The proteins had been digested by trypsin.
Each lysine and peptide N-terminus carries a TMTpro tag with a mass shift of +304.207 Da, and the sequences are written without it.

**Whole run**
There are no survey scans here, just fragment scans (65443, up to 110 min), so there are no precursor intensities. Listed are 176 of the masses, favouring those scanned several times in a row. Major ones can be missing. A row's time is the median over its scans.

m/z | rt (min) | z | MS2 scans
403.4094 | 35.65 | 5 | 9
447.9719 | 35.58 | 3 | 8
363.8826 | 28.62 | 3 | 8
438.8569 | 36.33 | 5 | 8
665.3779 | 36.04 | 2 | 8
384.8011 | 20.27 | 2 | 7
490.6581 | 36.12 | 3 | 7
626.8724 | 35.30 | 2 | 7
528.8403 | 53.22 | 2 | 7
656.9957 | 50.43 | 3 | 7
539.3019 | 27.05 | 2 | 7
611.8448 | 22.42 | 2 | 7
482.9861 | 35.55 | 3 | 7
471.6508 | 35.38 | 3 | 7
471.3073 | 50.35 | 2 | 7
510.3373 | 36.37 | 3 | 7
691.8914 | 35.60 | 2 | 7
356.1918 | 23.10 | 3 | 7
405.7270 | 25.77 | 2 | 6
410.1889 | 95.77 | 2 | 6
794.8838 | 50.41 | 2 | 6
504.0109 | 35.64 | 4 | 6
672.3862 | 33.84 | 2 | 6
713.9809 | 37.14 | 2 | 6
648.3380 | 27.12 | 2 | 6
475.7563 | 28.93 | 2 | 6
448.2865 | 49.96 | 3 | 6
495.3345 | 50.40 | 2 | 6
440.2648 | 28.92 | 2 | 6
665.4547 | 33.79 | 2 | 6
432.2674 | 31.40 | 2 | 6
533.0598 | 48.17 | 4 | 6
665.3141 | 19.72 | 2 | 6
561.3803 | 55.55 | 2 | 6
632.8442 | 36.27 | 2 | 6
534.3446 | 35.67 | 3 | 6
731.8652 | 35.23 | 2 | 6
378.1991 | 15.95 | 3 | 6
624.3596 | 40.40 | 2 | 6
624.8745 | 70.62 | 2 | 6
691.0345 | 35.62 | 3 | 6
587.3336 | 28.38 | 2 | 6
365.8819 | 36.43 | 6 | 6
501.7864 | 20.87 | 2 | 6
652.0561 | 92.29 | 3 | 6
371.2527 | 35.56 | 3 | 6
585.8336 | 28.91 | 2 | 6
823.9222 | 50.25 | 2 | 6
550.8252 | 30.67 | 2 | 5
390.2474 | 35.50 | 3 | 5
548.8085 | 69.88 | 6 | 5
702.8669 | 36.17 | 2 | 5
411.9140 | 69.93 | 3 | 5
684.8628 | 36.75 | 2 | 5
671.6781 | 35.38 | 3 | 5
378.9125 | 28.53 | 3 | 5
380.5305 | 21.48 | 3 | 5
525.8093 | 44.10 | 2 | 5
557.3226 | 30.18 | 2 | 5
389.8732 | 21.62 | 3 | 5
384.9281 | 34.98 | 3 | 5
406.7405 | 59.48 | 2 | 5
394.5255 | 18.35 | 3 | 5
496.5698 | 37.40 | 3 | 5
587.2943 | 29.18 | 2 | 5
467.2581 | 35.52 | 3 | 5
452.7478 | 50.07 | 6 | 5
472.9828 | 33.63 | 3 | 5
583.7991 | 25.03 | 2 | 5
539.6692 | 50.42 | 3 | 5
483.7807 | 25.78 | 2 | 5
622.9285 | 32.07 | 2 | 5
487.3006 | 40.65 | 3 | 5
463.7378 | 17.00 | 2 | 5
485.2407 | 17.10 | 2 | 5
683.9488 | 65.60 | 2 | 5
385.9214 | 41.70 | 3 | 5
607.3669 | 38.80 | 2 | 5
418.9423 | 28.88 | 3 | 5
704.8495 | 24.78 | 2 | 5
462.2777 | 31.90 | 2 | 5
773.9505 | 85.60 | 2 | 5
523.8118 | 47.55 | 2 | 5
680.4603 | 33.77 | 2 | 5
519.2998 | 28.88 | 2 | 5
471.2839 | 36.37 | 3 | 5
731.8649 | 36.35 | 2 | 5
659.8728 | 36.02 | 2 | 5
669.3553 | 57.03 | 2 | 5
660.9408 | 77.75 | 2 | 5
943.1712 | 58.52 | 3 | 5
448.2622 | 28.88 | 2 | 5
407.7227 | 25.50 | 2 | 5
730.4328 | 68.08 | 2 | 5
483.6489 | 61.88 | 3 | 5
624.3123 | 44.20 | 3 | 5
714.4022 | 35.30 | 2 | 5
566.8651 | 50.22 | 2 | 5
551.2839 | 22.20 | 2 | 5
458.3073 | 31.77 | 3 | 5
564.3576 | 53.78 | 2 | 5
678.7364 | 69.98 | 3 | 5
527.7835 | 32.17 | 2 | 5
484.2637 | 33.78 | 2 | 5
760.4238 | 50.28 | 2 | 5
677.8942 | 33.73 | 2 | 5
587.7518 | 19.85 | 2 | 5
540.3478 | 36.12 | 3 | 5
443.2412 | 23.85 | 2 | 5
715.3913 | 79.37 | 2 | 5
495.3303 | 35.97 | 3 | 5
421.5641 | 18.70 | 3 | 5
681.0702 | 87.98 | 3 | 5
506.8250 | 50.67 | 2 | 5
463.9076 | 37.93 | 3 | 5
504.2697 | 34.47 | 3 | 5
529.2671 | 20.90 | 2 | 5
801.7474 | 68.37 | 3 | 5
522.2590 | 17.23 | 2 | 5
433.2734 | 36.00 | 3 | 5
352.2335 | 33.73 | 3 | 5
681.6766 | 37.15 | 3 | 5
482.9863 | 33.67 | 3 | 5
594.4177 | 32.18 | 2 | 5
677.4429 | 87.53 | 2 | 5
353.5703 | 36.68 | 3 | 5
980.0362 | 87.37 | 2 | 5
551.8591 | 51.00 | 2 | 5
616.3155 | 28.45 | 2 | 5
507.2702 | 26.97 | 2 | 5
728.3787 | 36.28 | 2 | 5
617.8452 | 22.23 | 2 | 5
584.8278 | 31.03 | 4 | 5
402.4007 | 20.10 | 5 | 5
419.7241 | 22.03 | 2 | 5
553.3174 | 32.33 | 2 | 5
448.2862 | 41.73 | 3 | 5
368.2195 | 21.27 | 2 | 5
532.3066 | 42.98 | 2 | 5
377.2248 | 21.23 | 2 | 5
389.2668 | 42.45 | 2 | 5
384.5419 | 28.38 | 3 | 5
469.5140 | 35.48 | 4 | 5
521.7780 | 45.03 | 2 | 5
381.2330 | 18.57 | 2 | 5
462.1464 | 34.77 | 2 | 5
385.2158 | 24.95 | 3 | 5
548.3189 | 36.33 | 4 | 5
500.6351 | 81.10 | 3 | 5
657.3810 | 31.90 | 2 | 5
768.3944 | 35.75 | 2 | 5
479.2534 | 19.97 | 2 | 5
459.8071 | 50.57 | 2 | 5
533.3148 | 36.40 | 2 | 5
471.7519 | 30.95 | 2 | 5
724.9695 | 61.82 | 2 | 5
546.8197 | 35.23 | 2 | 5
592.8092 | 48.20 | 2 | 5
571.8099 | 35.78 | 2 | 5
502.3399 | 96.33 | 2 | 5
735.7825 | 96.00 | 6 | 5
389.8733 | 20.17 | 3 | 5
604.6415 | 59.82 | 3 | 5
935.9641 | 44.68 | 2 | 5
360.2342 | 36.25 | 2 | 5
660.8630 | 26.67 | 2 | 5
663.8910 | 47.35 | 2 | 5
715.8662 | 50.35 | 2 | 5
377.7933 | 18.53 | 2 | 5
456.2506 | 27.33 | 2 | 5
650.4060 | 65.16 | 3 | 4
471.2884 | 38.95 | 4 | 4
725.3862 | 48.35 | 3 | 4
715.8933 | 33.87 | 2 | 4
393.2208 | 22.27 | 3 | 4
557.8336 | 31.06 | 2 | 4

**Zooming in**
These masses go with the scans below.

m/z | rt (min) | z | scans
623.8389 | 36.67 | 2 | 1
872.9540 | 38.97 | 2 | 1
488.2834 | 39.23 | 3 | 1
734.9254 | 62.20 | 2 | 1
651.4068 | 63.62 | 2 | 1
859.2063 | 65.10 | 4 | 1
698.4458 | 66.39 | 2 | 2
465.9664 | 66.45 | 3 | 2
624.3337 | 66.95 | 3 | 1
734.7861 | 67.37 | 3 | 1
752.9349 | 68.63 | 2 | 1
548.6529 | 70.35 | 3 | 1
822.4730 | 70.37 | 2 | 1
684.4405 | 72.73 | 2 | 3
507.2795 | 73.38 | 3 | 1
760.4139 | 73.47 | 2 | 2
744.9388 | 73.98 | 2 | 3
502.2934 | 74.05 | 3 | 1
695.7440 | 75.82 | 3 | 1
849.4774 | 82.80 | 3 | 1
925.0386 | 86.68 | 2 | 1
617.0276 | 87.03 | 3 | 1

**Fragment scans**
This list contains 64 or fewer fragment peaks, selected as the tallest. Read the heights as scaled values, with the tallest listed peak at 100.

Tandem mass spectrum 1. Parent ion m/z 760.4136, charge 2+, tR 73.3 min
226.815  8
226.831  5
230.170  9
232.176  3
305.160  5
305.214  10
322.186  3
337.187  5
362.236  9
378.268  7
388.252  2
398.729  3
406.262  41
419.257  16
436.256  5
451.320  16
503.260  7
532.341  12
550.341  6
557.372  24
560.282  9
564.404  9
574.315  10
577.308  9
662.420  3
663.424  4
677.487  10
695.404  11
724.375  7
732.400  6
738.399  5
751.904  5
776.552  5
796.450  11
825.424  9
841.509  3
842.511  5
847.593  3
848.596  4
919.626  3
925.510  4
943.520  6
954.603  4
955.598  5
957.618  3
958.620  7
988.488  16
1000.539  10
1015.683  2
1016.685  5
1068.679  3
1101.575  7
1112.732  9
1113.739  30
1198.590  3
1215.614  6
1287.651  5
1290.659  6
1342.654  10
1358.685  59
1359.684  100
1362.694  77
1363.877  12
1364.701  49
What each peak is: 322.19 [y2 +FR], 577.31 [y5 +GPT], 724.38 [y6 +F], 825.42 [y7 +T], 988.49 [y8 +Y], 1101.58 [y9 +I], 419.26 [b1 +N], 532.34 [b2 +I], 695.40 [b3 +Y], 796.45 [b4 +T], 943.52 [b5 +F], 1000.54 [b6 +G], 305.16 [y2-NH3], 503.26 [y4-NH3], 560.28 [y5-NH3], 925.51 [b5-H2O], 751.90 [precursor-NH3++], 305.21 [cleaved tag]
Proposed sequence: NIYTFGPTFR
Assignment confidence: high, 99%
Also possible: nothing close
Likely also present: TPPAAVLLK, charge 2, m/z 759.50; its peaks: 451.32 [y1], 564.40 [y2], 677.49 [y3], 776.55 [y4], 841.51 [b6], 847.59 [y5], 1015.68 [y7], 1112.73 [y8]

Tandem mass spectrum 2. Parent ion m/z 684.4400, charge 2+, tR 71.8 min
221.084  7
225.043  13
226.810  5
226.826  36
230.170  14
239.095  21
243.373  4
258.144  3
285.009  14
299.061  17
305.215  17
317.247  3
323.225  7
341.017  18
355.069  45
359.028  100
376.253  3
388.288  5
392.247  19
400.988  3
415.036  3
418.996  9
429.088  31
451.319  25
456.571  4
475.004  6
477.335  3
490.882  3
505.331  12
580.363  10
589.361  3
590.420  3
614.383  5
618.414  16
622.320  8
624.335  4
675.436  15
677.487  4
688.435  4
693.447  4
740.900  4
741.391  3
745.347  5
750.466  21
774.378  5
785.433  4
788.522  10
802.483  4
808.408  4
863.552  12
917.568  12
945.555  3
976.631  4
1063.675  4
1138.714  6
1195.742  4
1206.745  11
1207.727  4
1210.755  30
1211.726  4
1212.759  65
What each peak is: 451.32 [y1 +K], 580.36 [y2 +E], 693.45 [y3 +L], 750.47 [y4 +G], 863.55 [y5 +L], 976.63 [y6 +L], 392.25 [b1 +S], 505.33 [b2 +L], 618.41 [b3 +L], 675.44 [b4 +G], 788.52 [b5 +L], 917.57 [b6 +E], 477.34 [a2], 590.42 [a3], 305.22 [cleaved tag]
Proposed sequence: SLLGLEK
Assignment confidence: fairly high, 90%
Also possible: nothing close

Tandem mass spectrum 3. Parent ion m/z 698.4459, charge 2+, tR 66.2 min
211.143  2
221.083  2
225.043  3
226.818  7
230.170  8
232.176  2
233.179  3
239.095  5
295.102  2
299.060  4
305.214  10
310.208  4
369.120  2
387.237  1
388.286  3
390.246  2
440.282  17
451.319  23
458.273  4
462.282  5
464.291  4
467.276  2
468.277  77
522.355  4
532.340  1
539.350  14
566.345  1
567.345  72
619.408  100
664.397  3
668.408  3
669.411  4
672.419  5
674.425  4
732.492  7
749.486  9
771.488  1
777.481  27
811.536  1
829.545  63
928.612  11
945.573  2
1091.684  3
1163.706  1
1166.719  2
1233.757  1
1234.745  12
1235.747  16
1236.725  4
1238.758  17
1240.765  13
What each peak is: 451.32 [y1 +K], 522.36 [y2 +A], 619.41 [y3 +P], 732.49 [y4 +L], 829.55 [y5 +P], 928.61 [y6 +V], 468.28 [b1 +Y], 567.35 [b2 +V], 664.40 [b3 +P], 777.48 [b4 +L], 945.57 [b6 +PA], 440.28 [a1], 539.35 [a2], 749.49 [a4], 211.14 [int PL], 305.21 [cleaved tag]
Proposed sequence: YVPLPAK
Assignment confidence: high, 99%
Also possible: nothing close

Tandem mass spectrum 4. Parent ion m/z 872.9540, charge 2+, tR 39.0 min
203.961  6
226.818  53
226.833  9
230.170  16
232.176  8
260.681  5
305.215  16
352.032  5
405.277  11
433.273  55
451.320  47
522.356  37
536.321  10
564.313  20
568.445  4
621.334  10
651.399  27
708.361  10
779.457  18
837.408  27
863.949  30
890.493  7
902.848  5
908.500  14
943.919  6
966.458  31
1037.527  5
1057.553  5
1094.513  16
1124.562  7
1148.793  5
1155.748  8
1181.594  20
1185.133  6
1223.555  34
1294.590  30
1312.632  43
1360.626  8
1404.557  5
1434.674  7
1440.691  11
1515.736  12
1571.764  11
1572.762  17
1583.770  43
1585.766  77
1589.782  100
What each peak is: 451.32 [y1 +K], 522.36 [y2 +A], 651.40 [y3 +E], 779.46 [y4 +Q], 908.50 [y5 +E], 1181.59 [y8 +GSE], 1312.63 [y9 +M], 433.27 [b1 +Q], 564.31 [b2 +M], 621.33 [b3 +G], 708.36 [b4 +S], 837.41 [b5 +E], 966.46 [b6 +E], 1094.51 [b7 +Q], 1223.56 [b8 +E], 1294.59 [b9 +A], 890.49 [y5-H2O], 405.28 [a1], 536.32 [a2], 863.95 [precursor-H2O++], 305.22 [cleaved tag]
Proposed sequence: QMGSEEQEAK
Assignment confidence: high, 99%
Also possible: nothing close

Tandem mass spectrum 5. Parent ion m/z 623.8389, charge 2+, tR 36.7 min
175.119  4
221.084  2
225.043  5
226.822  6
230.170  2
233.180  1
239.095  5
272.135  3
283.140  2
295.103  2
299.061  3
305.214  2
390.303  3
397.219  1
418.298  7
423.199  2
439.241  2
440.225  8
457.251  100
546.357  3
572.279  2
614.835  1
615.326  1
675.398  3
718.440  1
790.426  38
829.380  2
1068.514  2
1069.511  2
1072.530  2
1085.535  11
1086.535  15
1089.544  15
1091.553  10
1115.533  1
What each peak is: 175.12 [y1 +R], 457.25 [y4 +PAN], 572.28 [y5 +D], 829.38 [y7 +QE], 418.30 [b1 +L], 546.36 [b2 +Q], 675.40 [b3 +E], 790.43 [b4 +D], 272.14 [y2-NH3], 439.24 [y4-H2O], 440.23 [y4-NH3], 390.30 [a1], 614.84 [precursor-H2O++], 615.33 [precursor-NH3++], 283.14 [int PAN], 305.21 [cleaved tag]
Proposed sequence: LQEDPANR
Assignment confidence: high, 99%
Also possible: nothing close

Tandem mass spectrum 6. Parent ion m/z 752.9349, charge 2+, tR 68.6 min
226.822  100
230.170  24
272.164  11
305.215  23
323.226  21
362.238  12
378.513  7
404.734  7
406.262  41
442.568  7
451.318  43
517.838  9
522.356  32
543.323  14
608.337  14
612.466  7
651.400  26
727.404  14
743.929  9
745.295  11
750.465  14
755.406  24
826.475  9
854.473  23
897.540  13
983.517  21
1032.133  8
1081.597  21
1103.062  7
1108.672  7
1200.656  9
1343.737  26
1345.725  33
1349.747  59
What each peak is: 451.32 [y1 +K], 522.36 [y2 +A], 651.40 [y3 +E], 750.47 [y4 +V], 897.54 [y5 +F], 406.26 [b1 +T], 608.34 [b2 +W(ox)], 755.41 [b3 +F], 854.47 [b4 +V], 983.52 [b5 +E], 1081.60 [y6-H2O], 727.40 [a3], 826.48 [a4], 743.93 [precursor-H2O++], 305.22 [cleaved tag]
Proposed sequence: TW(ox)FVEAK
Assignment confidence: fairly high, 90%
Also possible: nothing close

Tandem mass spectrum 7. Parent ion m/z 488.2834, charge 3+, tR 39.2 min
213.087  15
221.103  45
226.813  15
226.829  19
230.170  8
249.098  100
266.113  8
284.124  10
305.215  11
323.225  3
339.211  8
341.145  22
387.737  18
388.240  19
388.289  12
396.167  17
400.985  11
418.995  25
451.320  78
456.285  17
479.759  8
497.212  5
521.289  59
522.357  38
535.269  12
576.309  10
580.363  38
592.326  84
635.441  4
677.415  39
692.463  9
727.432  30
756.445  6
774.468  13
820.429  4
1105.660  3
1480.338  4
What each peak is: 451.32 [y1 +K], 580.36 [y2 +E], 677.42 [y3 +P], 339.21 [y3++], 774.47 [y4 +P], 387.74 [y4++], 521.29 [b2 +TD], 592.33 [b3 +A], 284.12 [int DAP], 305.22 [cleaved tag]
Proposed sequence: TDAPPPEK
Assignment confidence: high, 99%
Also possible: nothing close

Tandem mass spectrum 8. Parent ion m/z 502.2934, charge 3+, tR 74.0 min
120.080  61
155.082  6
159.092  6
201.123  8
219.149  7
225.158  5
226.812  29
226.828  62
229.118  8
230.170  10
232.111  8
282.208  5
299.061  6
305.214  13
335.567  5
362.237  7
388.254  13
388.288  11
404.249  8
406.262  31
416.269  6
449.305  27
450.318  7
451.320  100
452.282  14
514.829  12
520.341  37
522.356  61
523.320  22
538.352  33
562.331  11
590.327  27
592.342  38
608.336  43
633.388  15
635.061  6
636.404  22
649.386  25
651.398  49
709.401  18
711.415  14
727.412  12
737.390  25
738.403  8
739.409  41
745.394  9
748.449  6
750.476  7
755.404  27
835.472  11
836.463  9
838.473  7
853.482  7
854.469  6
Same neutral mass as scan 6, at another charge, but 5 min later. Recurring here: scan 6's b1, b2, b3, b4, y1, y2 and y3.
What each peak is: 451.32 [y1 +K], 522.36 [y2 +A], 651.40 [y3 +E], 406.26 [b1 +T], 608.34 [b2 +W(ox)], 755.40 [b3 +F], 854.47 [b4 +V], 633.39 [y3-H2O], 590.33 [b2-H2O], 737.39 [b3-H2O], 836.46 [b4-H2O], 727.41 [a3], 201.12 [int VE-CO], 229.12 [int VE], 120.08 [F immonium], 159.09 [W immonium], 305.21 [cleaved tag]
Proposed sequence: TW(ox)FVEAK
Assignment confidence: medium, 75%
Also possible: something else [very low, 25%]

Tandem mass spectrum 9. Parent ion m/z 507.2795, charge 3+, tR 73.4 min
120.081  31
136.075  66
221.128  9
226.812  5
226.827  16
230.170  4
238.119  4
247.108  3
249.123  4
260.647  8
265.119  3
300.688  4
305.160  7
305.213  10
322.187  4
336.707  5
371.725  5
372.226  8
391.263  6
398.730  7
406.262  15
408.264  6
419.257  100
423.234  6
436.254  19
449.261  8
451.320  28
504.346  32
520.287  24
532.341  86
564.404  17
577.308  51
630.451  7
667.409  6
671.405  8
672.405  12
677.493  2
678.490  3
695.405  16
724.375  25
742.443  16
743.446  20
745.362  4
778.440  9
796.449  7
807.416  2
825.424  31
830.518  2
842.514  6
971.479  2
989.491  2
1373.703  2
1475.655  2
Same neutral mass as scan 1, in a different charge state and at about the same time. The peaks in common include that scan's b1, b2, b3, b4, y2, y5, y6 and y7.
What each peak is: 322.19 [y2 +FR], 423.23 [y3 +T], 520.29 [y4 +P], 260.65 [y4++], 577.31 [y5 +G], 724.38 [y6 +F], 825.42 [y7 +T], 419.26 [b1 +N], 532.34 [b2 +I], 695.41 [b3 +Y], 796.45 [b4 +T], 305.16 [y2-NH3], 807.42 [y7-H2O], 778.44 [b4-H2O], 391.26 [a1], 504.35 [a2], 667.41 [a3], 221.13 [int TF-CO], 247.11 [int YT-H2O], 249.12 [int TF], 265.12 [int YT], 120.08 [F immonium], 136.08 [Y immonium], 305.21 [cleaved tag]
Proposed sequence: NIYTFGPTFR
Assignment confidence: high, 99%
Also possible: nothing close

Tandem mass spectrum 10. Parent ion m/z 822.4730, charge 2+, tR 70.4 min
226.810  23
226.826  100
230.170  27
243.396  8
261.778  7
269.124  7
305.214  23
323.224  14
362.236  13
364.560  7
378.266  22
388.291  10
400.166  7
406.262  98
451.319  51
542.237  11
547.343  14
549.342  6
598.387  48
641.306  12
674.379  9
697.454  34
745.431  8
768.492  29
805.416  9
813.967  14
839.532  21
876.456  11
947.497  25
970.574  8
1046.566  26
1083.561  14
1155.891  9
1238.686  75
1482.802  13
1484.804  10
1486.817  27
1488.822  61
What each peak is: 451.32 [y1 +K], 598.39 [y2 +F], 697.45 [y3 +V], 768.49 [y4 +A], 839.53 [y5 +A], 970.57 [y6 +M], 1238.69 [y9 +PGN], 406.26 [b1 +T], 674.38 [b4 +PGN], 805.42 [b5 +M], 876.46 [b6 +A], 947.50 [b7 +A], 1046.57 [b8 +V], 378.27 [a1], 813.97 [precursor-NH3++], 269.12 [int PGN], 400.17 [int PGNM], 542.24 [int PGNMAA], 305.21 [cleaved tag]
Proposed sequence: TPGNMAAVFK
Assignment confidence: high, 99%
Also possible: nothing close

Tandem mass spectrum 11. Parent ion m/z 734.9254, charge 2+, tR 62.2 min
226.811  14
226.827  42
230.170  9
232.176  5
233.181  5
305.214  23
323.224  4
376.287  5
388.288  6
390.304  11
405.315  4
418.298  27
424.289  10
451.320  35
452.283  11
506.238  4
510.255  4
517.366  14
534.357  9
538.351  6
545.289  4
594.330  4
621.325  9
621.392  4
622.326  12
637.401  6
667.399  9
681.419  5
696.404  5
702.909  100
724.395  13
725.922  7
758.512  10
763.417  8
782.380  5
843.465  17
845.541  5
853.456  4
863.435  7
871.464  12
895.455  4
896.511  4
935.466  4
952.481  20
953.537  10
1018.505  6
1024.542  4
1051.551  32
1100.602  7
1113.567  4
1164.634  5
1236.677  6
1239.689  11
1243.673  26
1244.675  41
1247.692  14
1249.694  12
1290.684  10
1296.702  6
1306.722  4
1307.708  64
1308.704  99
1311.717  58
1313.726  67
What each peak is: 782.38 [y7], 895.46 [y8 +L], 952.48 [y9 +G], 1051.55 [y10 +V], 418.30 [b1 +I], 517.37 [b2 +V], 758.51 [b5 +GLA], 845.54 [b6 +S], 506.24 [y4-NH3], 390.30 [a1], 725.92 [precursor-H2O++], 305.21 [cleaved tag]
Proposed sequence: IVGLASTQGYR
Assignment confidence: fairly high, 90%
Also possible: nothing close

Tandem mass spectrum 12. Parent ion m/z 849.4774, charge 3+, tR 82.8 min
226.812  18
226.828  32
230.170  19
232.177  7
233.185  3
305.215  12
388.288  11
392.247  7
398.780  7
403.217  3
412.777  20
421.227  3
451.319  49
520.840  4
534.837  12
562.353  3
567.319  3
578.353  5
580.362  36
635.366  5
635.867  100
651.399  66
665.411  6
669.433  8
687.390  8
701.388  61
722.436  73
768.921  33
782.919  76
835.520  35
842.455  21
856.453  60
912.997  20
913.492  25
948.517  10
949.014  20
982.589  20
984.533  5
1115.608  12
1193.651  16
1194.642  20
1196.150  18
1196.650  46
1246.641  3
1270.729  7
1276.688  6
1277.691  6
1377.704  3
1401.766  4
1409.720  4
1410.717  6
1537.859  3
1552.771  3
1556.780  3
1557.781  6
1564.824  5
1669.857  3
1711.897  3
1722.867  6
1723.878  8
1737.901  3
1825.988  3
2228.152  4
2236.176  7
What each peak is: 451.32 [y1 +K], 580.36 [y2 +E], 651.40 [y3 +A], 722.44 [y4 +A], 835.52 [y5 +L], 982.59 [y6 +F], 1276.69 [y8 +MY], 1722.87 [y12], 392.25 [b1 +S], 412.78 [b2++ +K], 534.84 [b4++ +PF], 578.35 [b5++ +S], 1270.73 [b6 +D], 635.87 [b6++], 1401.77 [b7 +M], 701.39 [b7++], 1564.82 [b8 +Y], 782.92 [b8++], 1711.90 [b9 +F], 856.45 [b9++], 913.00 [b10++ +L], 948.52 [b11++ +A], 562.35 [y2-H2O], 305.22 [cleaved tag], 913.49 [b10++ iso1], 949.01 [b11++ iso1], 1277.69 [y8 iso1], 1723.88 [y12 iso1]
Proposed sequence: SKPFSDMYFLAAEK
Assignment confidence: high, 99%
Also possible: nothing close

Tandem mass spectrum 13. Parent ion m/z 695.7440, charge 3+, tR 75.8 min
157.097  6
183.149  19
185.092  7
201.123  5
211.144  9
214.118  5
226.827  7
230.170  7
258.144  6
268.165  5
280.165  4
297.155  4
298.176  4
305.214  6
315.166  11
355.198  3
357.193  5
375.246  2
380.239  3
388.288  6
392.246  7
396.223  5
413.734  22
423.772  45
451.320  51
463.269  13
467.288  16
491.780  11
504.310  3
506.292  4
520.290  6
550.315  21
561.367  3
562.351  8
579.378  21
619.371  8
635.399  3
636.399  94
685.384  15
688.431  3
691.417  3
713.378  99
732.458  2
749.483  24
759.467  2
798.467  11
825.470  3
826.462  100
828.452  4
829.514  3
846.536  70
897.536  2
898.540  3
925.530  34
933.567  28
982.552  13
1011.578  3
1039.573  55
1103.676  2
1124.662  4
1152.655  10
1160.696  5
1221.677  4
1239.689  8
What each peak is: 451.32 [y1 +K], 579.38 [y2 +Q], 636.40 [y3 +G], 749.48 [y4 +L], 375.25 [y4++], 846.54 [y5 +P], 423.77 [y5++], 933.57 [y6 +S], 467.29 [y6++], 1103.68 [y8 +GI], 1160.70 [y9 +G], 392.25 [b1 +S], 550.32 [b3 +TG], 713.38 [b4 +Y], 826.46 [b5 +L], 925.53 [b6 +V], 982.55 [b7 +G], 1039.57 [b8 +G], 1152.66 [b9 +I], 1239.69 [b10 +S], 561.37 [y2-H2O], 562.35 [y2-NH3], 619.37 [y3-NH3], 732.46 [y4-NH3], 829.51 [y5-NH3], 1221.68 [b10-H2O], 685.38 [a4], 798.47 [a5], 897.54 [a6], 1011.58 [a8], 1124.66 [a9], 157.10 [int VG], 183.15 [int PL-CO], 185.09 [int SP], 201.12 [int IS], 211.14 [int PL], 214.12 [int VGG], 258.14 [int GIS], 268.17 [int PLG], 280.17 [int ISP-H2O], 298.18 [int ISP], 315.17 [int GGIS], 355.20 [int GISP], 396.22 [int PLGQ], 305.21 [cleaved tag], 898.54 [a6 iso1]
Proposed sequence: STGYLVGGISPLGQK
Assignment confidence: high, 99%
Also possible: nothing close

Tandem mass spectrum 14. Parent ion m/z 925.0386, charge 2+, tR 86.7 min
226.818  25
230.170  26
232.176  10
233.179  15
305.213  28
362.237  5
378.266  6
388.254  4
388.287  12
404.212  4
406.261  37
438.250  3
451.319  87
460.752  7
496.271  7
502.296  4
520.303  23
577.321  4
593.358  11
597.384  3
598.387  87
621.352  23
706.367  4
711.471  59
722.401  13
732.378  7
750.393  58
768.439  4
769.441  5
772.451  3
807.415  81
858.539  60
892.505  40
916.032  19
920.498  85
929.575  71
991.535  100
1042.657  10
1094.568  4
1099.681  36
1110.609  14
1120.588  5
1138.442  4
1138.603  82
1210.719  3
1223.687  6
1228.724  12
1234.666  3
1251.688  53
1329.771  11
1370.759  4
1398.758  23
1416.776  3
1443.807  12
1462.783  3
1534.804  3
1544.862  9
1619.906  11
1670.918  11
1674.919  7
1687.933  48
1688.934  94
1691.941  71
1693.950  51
What each peak is: 451.32 [y1 +K], 598.39 [y2 +F], 711.47 [y3 +L], 858.54 [y4 +F], 929.58 [y5 +A], 1042.66 [y6 +I], 1099.68 [y7 +G], 1228.72 [y8 +E], 1329.77 [y9 +T], 1443.81 [y10 +N], 406.26 [b1 +T], 520.30 [b2 +N], 621.35 [b3 +T], 750.39 [b4 +E], 807.42 [b5 +G], 920.50 [b6 +I], 991.54 [b7 +A], 1138.60 [b8 +F], 1251.69 [b9 +L], 1398.76 [b10 +F], 1210.72 [y8-H2O], 502.30 [b2-H2O], 732.38 [b4-H2O], 1120.59 [b8-H2O], 1234.67 [b9-NH3], 378.27 [a1], 593.36 [a3], 722.40 [a4], 892.51 [a6], 1110.61 [a8], 1223.69 [a9], 1370.76 [a10], 916.03 [precursor-H2O++], 305.21 [cleaved tag]
Proposed sequence: TNTEGIAFLFK
Assignment confidence: high, 99%
Also possible: nothing close

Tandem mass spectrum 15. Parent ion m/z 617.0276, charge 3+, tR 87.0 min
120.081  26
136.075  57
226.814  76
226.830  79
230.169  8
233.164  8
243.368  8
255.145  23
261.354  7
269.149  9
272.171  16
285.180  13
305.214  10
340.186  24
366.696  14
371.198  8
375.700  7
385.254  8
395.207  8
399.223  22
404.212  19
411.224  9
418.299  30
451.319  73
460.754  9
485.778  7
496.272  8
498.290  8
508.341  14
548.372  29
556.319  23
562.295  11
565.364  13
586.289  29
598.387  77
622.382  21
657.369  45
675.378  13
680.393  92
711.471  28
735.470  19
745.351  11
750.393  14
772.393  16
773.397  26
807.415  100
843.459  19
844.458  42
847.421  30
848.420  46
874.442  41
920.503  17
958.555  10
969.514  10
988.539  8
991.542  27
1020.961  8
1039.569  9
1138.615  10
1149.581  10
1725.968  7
Same neutral mass as scan 14, at another charge and at about the same time. Recurring here: that scan's b4, b5, b6, b7, y1, y2 and y3.
What each peak is: 451.32 [y1 +K], 598.39 [y2 +F], 711.47 [y3 +L], 750.39 [b4], 807.42 [b5 +G], 920.50 [b6 +I], 991.54 [b7 +A], 120.08 [F immonium], 305.21 [cleaved tag]
Proposed sequence: TNTEGIAFLFK
Assignment confidence: high, 99%
Also possible: nothing close

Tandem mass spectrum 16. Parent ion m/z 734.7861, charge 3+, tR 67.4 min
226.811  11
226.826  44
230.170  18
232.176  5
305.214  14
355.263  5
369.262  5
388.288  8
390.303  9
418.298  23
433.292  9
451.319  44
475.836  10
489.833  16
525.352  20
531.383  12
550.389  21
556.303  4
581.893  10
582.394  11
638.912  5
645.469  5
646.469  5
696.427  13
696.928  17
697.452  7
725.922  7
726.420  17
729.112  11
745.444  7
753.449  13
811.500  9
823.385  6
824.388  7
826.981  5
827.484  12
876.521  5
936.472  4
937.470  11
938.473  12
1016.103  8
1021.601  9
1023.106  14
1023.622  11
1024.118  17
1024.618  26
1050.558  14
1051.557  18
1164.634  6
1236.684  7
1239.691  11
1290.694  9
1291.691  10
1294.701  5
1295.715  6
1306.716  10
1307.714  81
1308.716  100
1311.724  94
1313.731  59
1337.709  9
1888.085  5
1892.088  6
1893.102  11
What each peak is: 451.32 [y1 +K], 550.39 [y2 +V], 697.45 [y3 +F], 811.50 [y4 +N], 369.26 [b1++ +K], 433.29 [b3++ +AG], 489.83 [b4++ +I], 525.35 [b5++ +A], 581.89 [b6++ +L], 638.91 [b7++ +N], 696.43 [b8++ +D], 753.45 [b9++ +N], 826.98 [b10++ +F], 876.52 [b11++ +V], 729.11 [precursor-NH3+++], 305.21 [cleaved tag], 582.39 [b6++ iso1], 696.93 [b8++ iso1]
Proposed sequence: KAGIALNDNFVK
Assignment confidence: high, 99%
Also possible: nothing close

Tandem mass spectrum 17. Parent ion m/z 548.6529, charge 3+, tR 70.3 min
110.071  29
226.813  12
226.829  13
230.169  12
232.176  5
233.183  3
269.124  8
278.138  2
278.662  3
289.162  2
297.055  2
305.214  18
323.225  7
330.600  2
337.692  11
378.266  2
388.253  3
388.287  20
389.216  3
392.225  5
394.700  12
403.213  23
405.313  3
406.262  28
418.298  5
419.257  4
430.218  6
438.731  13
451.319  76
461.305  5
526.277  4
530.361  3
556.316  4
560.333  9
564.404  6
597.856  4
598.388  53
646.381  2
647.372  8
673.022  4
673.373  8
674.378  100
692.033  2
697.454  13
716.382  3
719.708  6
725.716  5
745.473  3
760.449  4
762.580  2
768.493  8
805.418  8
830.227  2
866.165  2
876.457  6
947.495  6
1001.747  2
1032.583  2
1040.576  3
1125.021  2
The same neutral mass as scan 10, in a different charge state and at about the same time. Shared peaks include that scan's b4, b5, b6, b7, y1, y2, y3 and y4.
What each peak is: 451.32 [y1 +K], 598.39 [y2 +F], 697.45 [y3 +V], 768.49 [y4 +A], 406.26 [b1 +T], 560.33 [b3 +PG], 674.38 [b4 +N], 805.42 [b5 +M], 876.46 [b6 +A], 947.50 [b7 +A], 378.27 [a1], 646.38 [a4], 269.12 [int PGN], 389.22 [int AAVF], 305.21 [cleaved tag]
Proposed sequence: TPGNMAAVFK
Assignment confidence: high, 99%
Also possible: nothing close

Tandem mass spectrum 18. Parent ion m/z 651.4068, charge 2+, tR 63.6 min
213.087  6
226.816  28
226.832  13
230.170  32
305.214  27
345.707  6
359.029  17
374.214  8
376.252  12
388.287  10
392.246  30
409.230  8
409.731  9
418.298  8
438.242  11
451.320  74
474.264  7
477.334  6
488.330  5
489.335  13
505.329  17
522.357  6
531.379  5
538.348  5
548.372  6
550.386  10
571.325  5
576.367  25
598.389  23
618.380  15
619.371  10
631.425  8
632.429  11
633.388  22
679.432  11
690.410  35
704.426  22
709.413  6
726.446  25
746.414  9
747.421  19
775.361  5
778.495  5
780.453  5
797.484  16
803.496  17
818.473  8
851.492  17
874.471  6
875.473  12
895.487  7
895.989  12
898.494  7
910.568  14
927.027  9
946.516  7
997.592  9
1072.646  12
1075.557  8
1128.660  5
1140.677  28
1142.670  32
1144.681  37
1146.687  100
What each peak is: 451.32 [y1 +K], 598.39 [y2 +F], 726.45 [y4 +GA], 797.48 [y5 +A], 910.57 [y6 +L], 392.25 [b1 +S], 505.33 [b2 +L], 576.37 [b3 +A], 633.39 [b4 +G], 704.43 [b5 +A], 851.49 [b6 +F], 709.41 [y4-NH3], 780.45 [y5-NH3], 477.33 [a2], 548.37 [a3], 305.21 [cleaved tag]
Proposed sequence: SLAGAFK
Assignment confidence: high, 99%
Also possible: nothing close

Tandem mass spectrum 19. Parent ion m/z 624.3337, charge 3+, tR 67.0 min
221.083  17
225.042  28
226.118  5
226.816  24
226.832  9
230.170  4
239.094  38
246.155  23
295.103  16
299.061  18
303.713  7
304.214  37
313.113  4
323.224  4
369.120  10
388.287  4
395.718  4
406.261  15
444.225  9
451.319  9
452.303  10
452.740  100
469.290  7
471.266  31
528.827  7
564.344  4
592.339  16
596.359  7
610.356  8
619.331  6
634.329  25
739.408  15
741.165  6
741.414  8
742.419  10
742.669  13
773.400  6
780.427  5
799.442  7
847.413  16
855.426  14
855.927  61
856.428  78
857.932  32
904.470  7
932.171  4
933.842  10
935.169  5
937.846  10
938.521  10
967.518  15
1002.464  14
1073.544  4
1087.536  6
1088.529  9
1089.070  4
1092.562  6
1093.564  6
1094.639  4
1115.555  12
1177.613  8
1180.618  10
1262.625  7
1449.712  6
What each peak is: 246.16 [y2 +AR], 471.27 [y4 +PQ], 634.33 [y5 +Y], 395.72 [y6++ +R], 904.47 [y7 +N], 452.74 [y7++], 406.26 [b1 +T], 592.34 [b2 +W], 739.41 [b3 +F], 967.52 [b5 +LD], 619.33 [b7++ +NR], 773.40 [y6-NH3], 444.23 [y7-NH3++], 1002.46 [y8-NH3], 1115.56 [y9-NH3], 1262.63 [y10-NH3], 564.34 [a2]
Proposed sequence: TWFLDNRYPQAR
Assignment confidence: high, 99%
Also possible: nothing close

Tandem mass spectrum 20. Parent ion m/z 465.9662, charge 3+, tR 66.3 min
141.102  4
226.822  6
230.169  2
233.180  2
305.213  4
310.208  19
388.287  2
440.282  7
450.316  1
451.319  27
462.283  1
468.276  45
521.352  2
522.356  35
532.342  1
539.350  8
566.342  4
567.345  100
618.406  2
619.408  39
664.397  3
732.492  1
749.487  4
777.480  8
Same neutral mass as scan 3, at another charge and at about the same time. Recurring here: that scan's b1, b2, b3, b4, y1, y2, y3 and y4.
What each peak is: 451.32 [y1 +K], 522.36 [y2 +A], 619.41 [y3 +P], 310.21 [y3++], 732.49 [y4 +L], 468.28 [b1 +Y], 567.35 [b2 +V], 664.40 [b3 +P], 777.48 [b4 +L], 440.28 [a1], 539.35 [a2], 749.49 [a4], 305.21 [cleaved tag]
Proposed sequence: YVPLPAK
Assignment confidence: high, 99%
Also possible: nothing close

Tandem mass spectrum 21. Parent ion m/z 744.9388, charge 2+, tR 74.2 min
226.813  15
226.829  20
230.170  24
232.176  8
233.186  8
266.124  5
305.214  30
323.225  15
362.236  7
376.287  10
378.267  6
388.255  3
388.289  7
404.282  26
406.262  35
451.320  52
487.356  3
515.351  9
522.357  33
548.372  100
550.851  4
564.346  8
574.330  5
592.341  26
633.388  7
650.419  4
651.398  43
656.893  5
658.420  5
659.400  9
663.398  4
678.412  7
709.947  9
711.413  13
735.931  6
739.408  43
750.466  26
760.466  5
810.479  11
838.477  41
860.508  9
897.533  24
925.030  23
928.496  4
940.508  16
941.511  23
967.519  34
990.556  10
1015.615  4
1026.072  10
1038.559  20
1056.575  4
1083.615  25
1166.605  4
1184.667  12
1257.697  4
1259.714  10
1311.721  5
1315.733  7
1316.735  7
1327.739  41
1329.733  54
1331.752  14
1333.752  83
Compared with scan 6, the neutral mass is about 15.99 Da lighter. Recurring here: scan 6's b1, y1, y2, y3, y4 and y5. Shifted by that mass: that scan's b2 to 592.34, b3 to 739.41, b4 to 838.48, b5 to 967.52.
What each peak is: 451.32 [y1 +K], 522.36 [y2 +A], 651.40 [y3 +E], 750.47 [y4 +V], 897.53 [y5 +F], 1083.62 [y6 +W], 406.26 [b1 +T], 592.34 [b2 +W], 739.41 [b3 +F], 838.48 [b4 +V], 967.52 [b5 +E], 1038.56 [b6 +A], 633.39 [y3-H2O], 574.33 [b2-H2O], 378.27 [a1], 564.35 [a2], 711.41 [a3], 810.48 [a4], 735.93 [precursor-H2O++], 305.21 [cleaved tag]
Proposed sequence: TWFVEAK
Assignment confidence: high, 99%
Also possible: nothing close

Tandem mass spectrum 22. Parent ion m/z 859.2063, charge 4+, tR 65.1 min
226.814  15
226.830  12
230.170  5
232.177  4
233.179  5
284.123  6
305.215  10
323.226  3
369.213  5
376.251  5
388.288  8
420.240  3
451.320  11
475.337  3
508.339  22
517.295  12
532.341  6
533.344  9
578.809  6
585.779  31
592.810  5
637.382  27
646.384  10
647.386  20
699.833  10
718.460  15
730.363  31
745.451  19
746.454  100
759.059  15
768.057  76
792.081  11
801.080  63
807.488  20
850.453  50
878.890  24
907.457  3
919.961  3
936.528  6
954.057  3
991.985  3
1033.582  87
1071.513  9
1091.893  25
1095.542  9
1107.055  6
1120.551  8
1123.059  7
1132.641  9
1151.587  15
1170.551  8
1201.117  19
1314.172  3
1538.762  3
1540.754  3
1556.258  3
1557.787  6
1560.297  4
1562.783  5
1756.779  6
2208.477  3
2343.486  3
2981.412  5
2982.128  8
What each peak is: 451.32 [y1 +K], 508.34 [y2 +G], 637.38 [y3 +E], 807.49 [y5 +GI], 936.53 [y6 +E], 1033.58 [y7 +P], 517.30 [y7++], 1132.64 [y8 +V], 954.06 [y12++], 420.24 [b1 +D], 1170.55 [b7], 585.78 [b7++], 699.83 [b9++ +VE], 1756.78 [b12 +END], 878.89 [b12++], 730.36 [b13+++ +K], 1151.59 [b14++ +L], 768.06 [b14+++], 1201.12 [b15++ +V], 801.08 [b15+++], 1314.17 [b17++ +PE], 907.46 [b5-NH3], 284.12 [int PEG], 305.22 [cleaved tag]
Proposed sequence: DRYGQMDVEENDKLVPEGIEGK
Assignment confidence: high, 99%
Also possible: nothing close

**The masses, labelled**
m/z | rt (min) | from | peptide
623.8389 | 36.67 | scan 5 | LQEDPANR
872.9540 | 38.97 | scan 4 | QMGSEEQEAK
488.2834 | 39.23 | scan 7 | TDAPPPEK
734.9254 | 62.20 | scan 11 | IVGLASTQGYR
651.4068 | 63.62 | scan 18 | SLAGAFK
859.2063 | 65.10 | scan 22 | DRYGQMDVEENDKLVPEGIEGK
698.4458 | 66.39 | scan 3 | YVPLPAK
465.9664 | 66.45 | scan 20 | YVPLPAK
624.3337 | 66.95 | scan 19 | TWFLDNRYPQAR
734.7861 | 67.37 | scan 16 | KAGIALNDNFVK
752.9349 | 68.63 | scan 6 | TW(ox)FVEAK
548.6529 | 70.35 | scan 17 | TPGNMAAVFK
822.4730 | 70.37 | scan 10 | TPGNMAAVFK
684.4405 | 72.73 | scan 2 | SLLGLEK
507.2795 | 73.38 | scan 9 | NIYTFGPTFR
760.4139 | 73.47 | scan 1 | NIYTFGPTFR
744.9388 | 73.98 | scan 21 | TWFVEAK
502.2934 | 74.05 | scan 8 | TW(ox)FVEAK (uncertain)
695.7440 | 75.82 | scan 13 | STGYLVGGISPLGQK
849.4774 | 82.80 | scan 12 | SKPFSDMYFLAAEK
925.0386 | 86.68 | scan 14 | TNTEGIAFLFK
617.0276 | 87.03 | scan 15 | TNTEGIAFLFK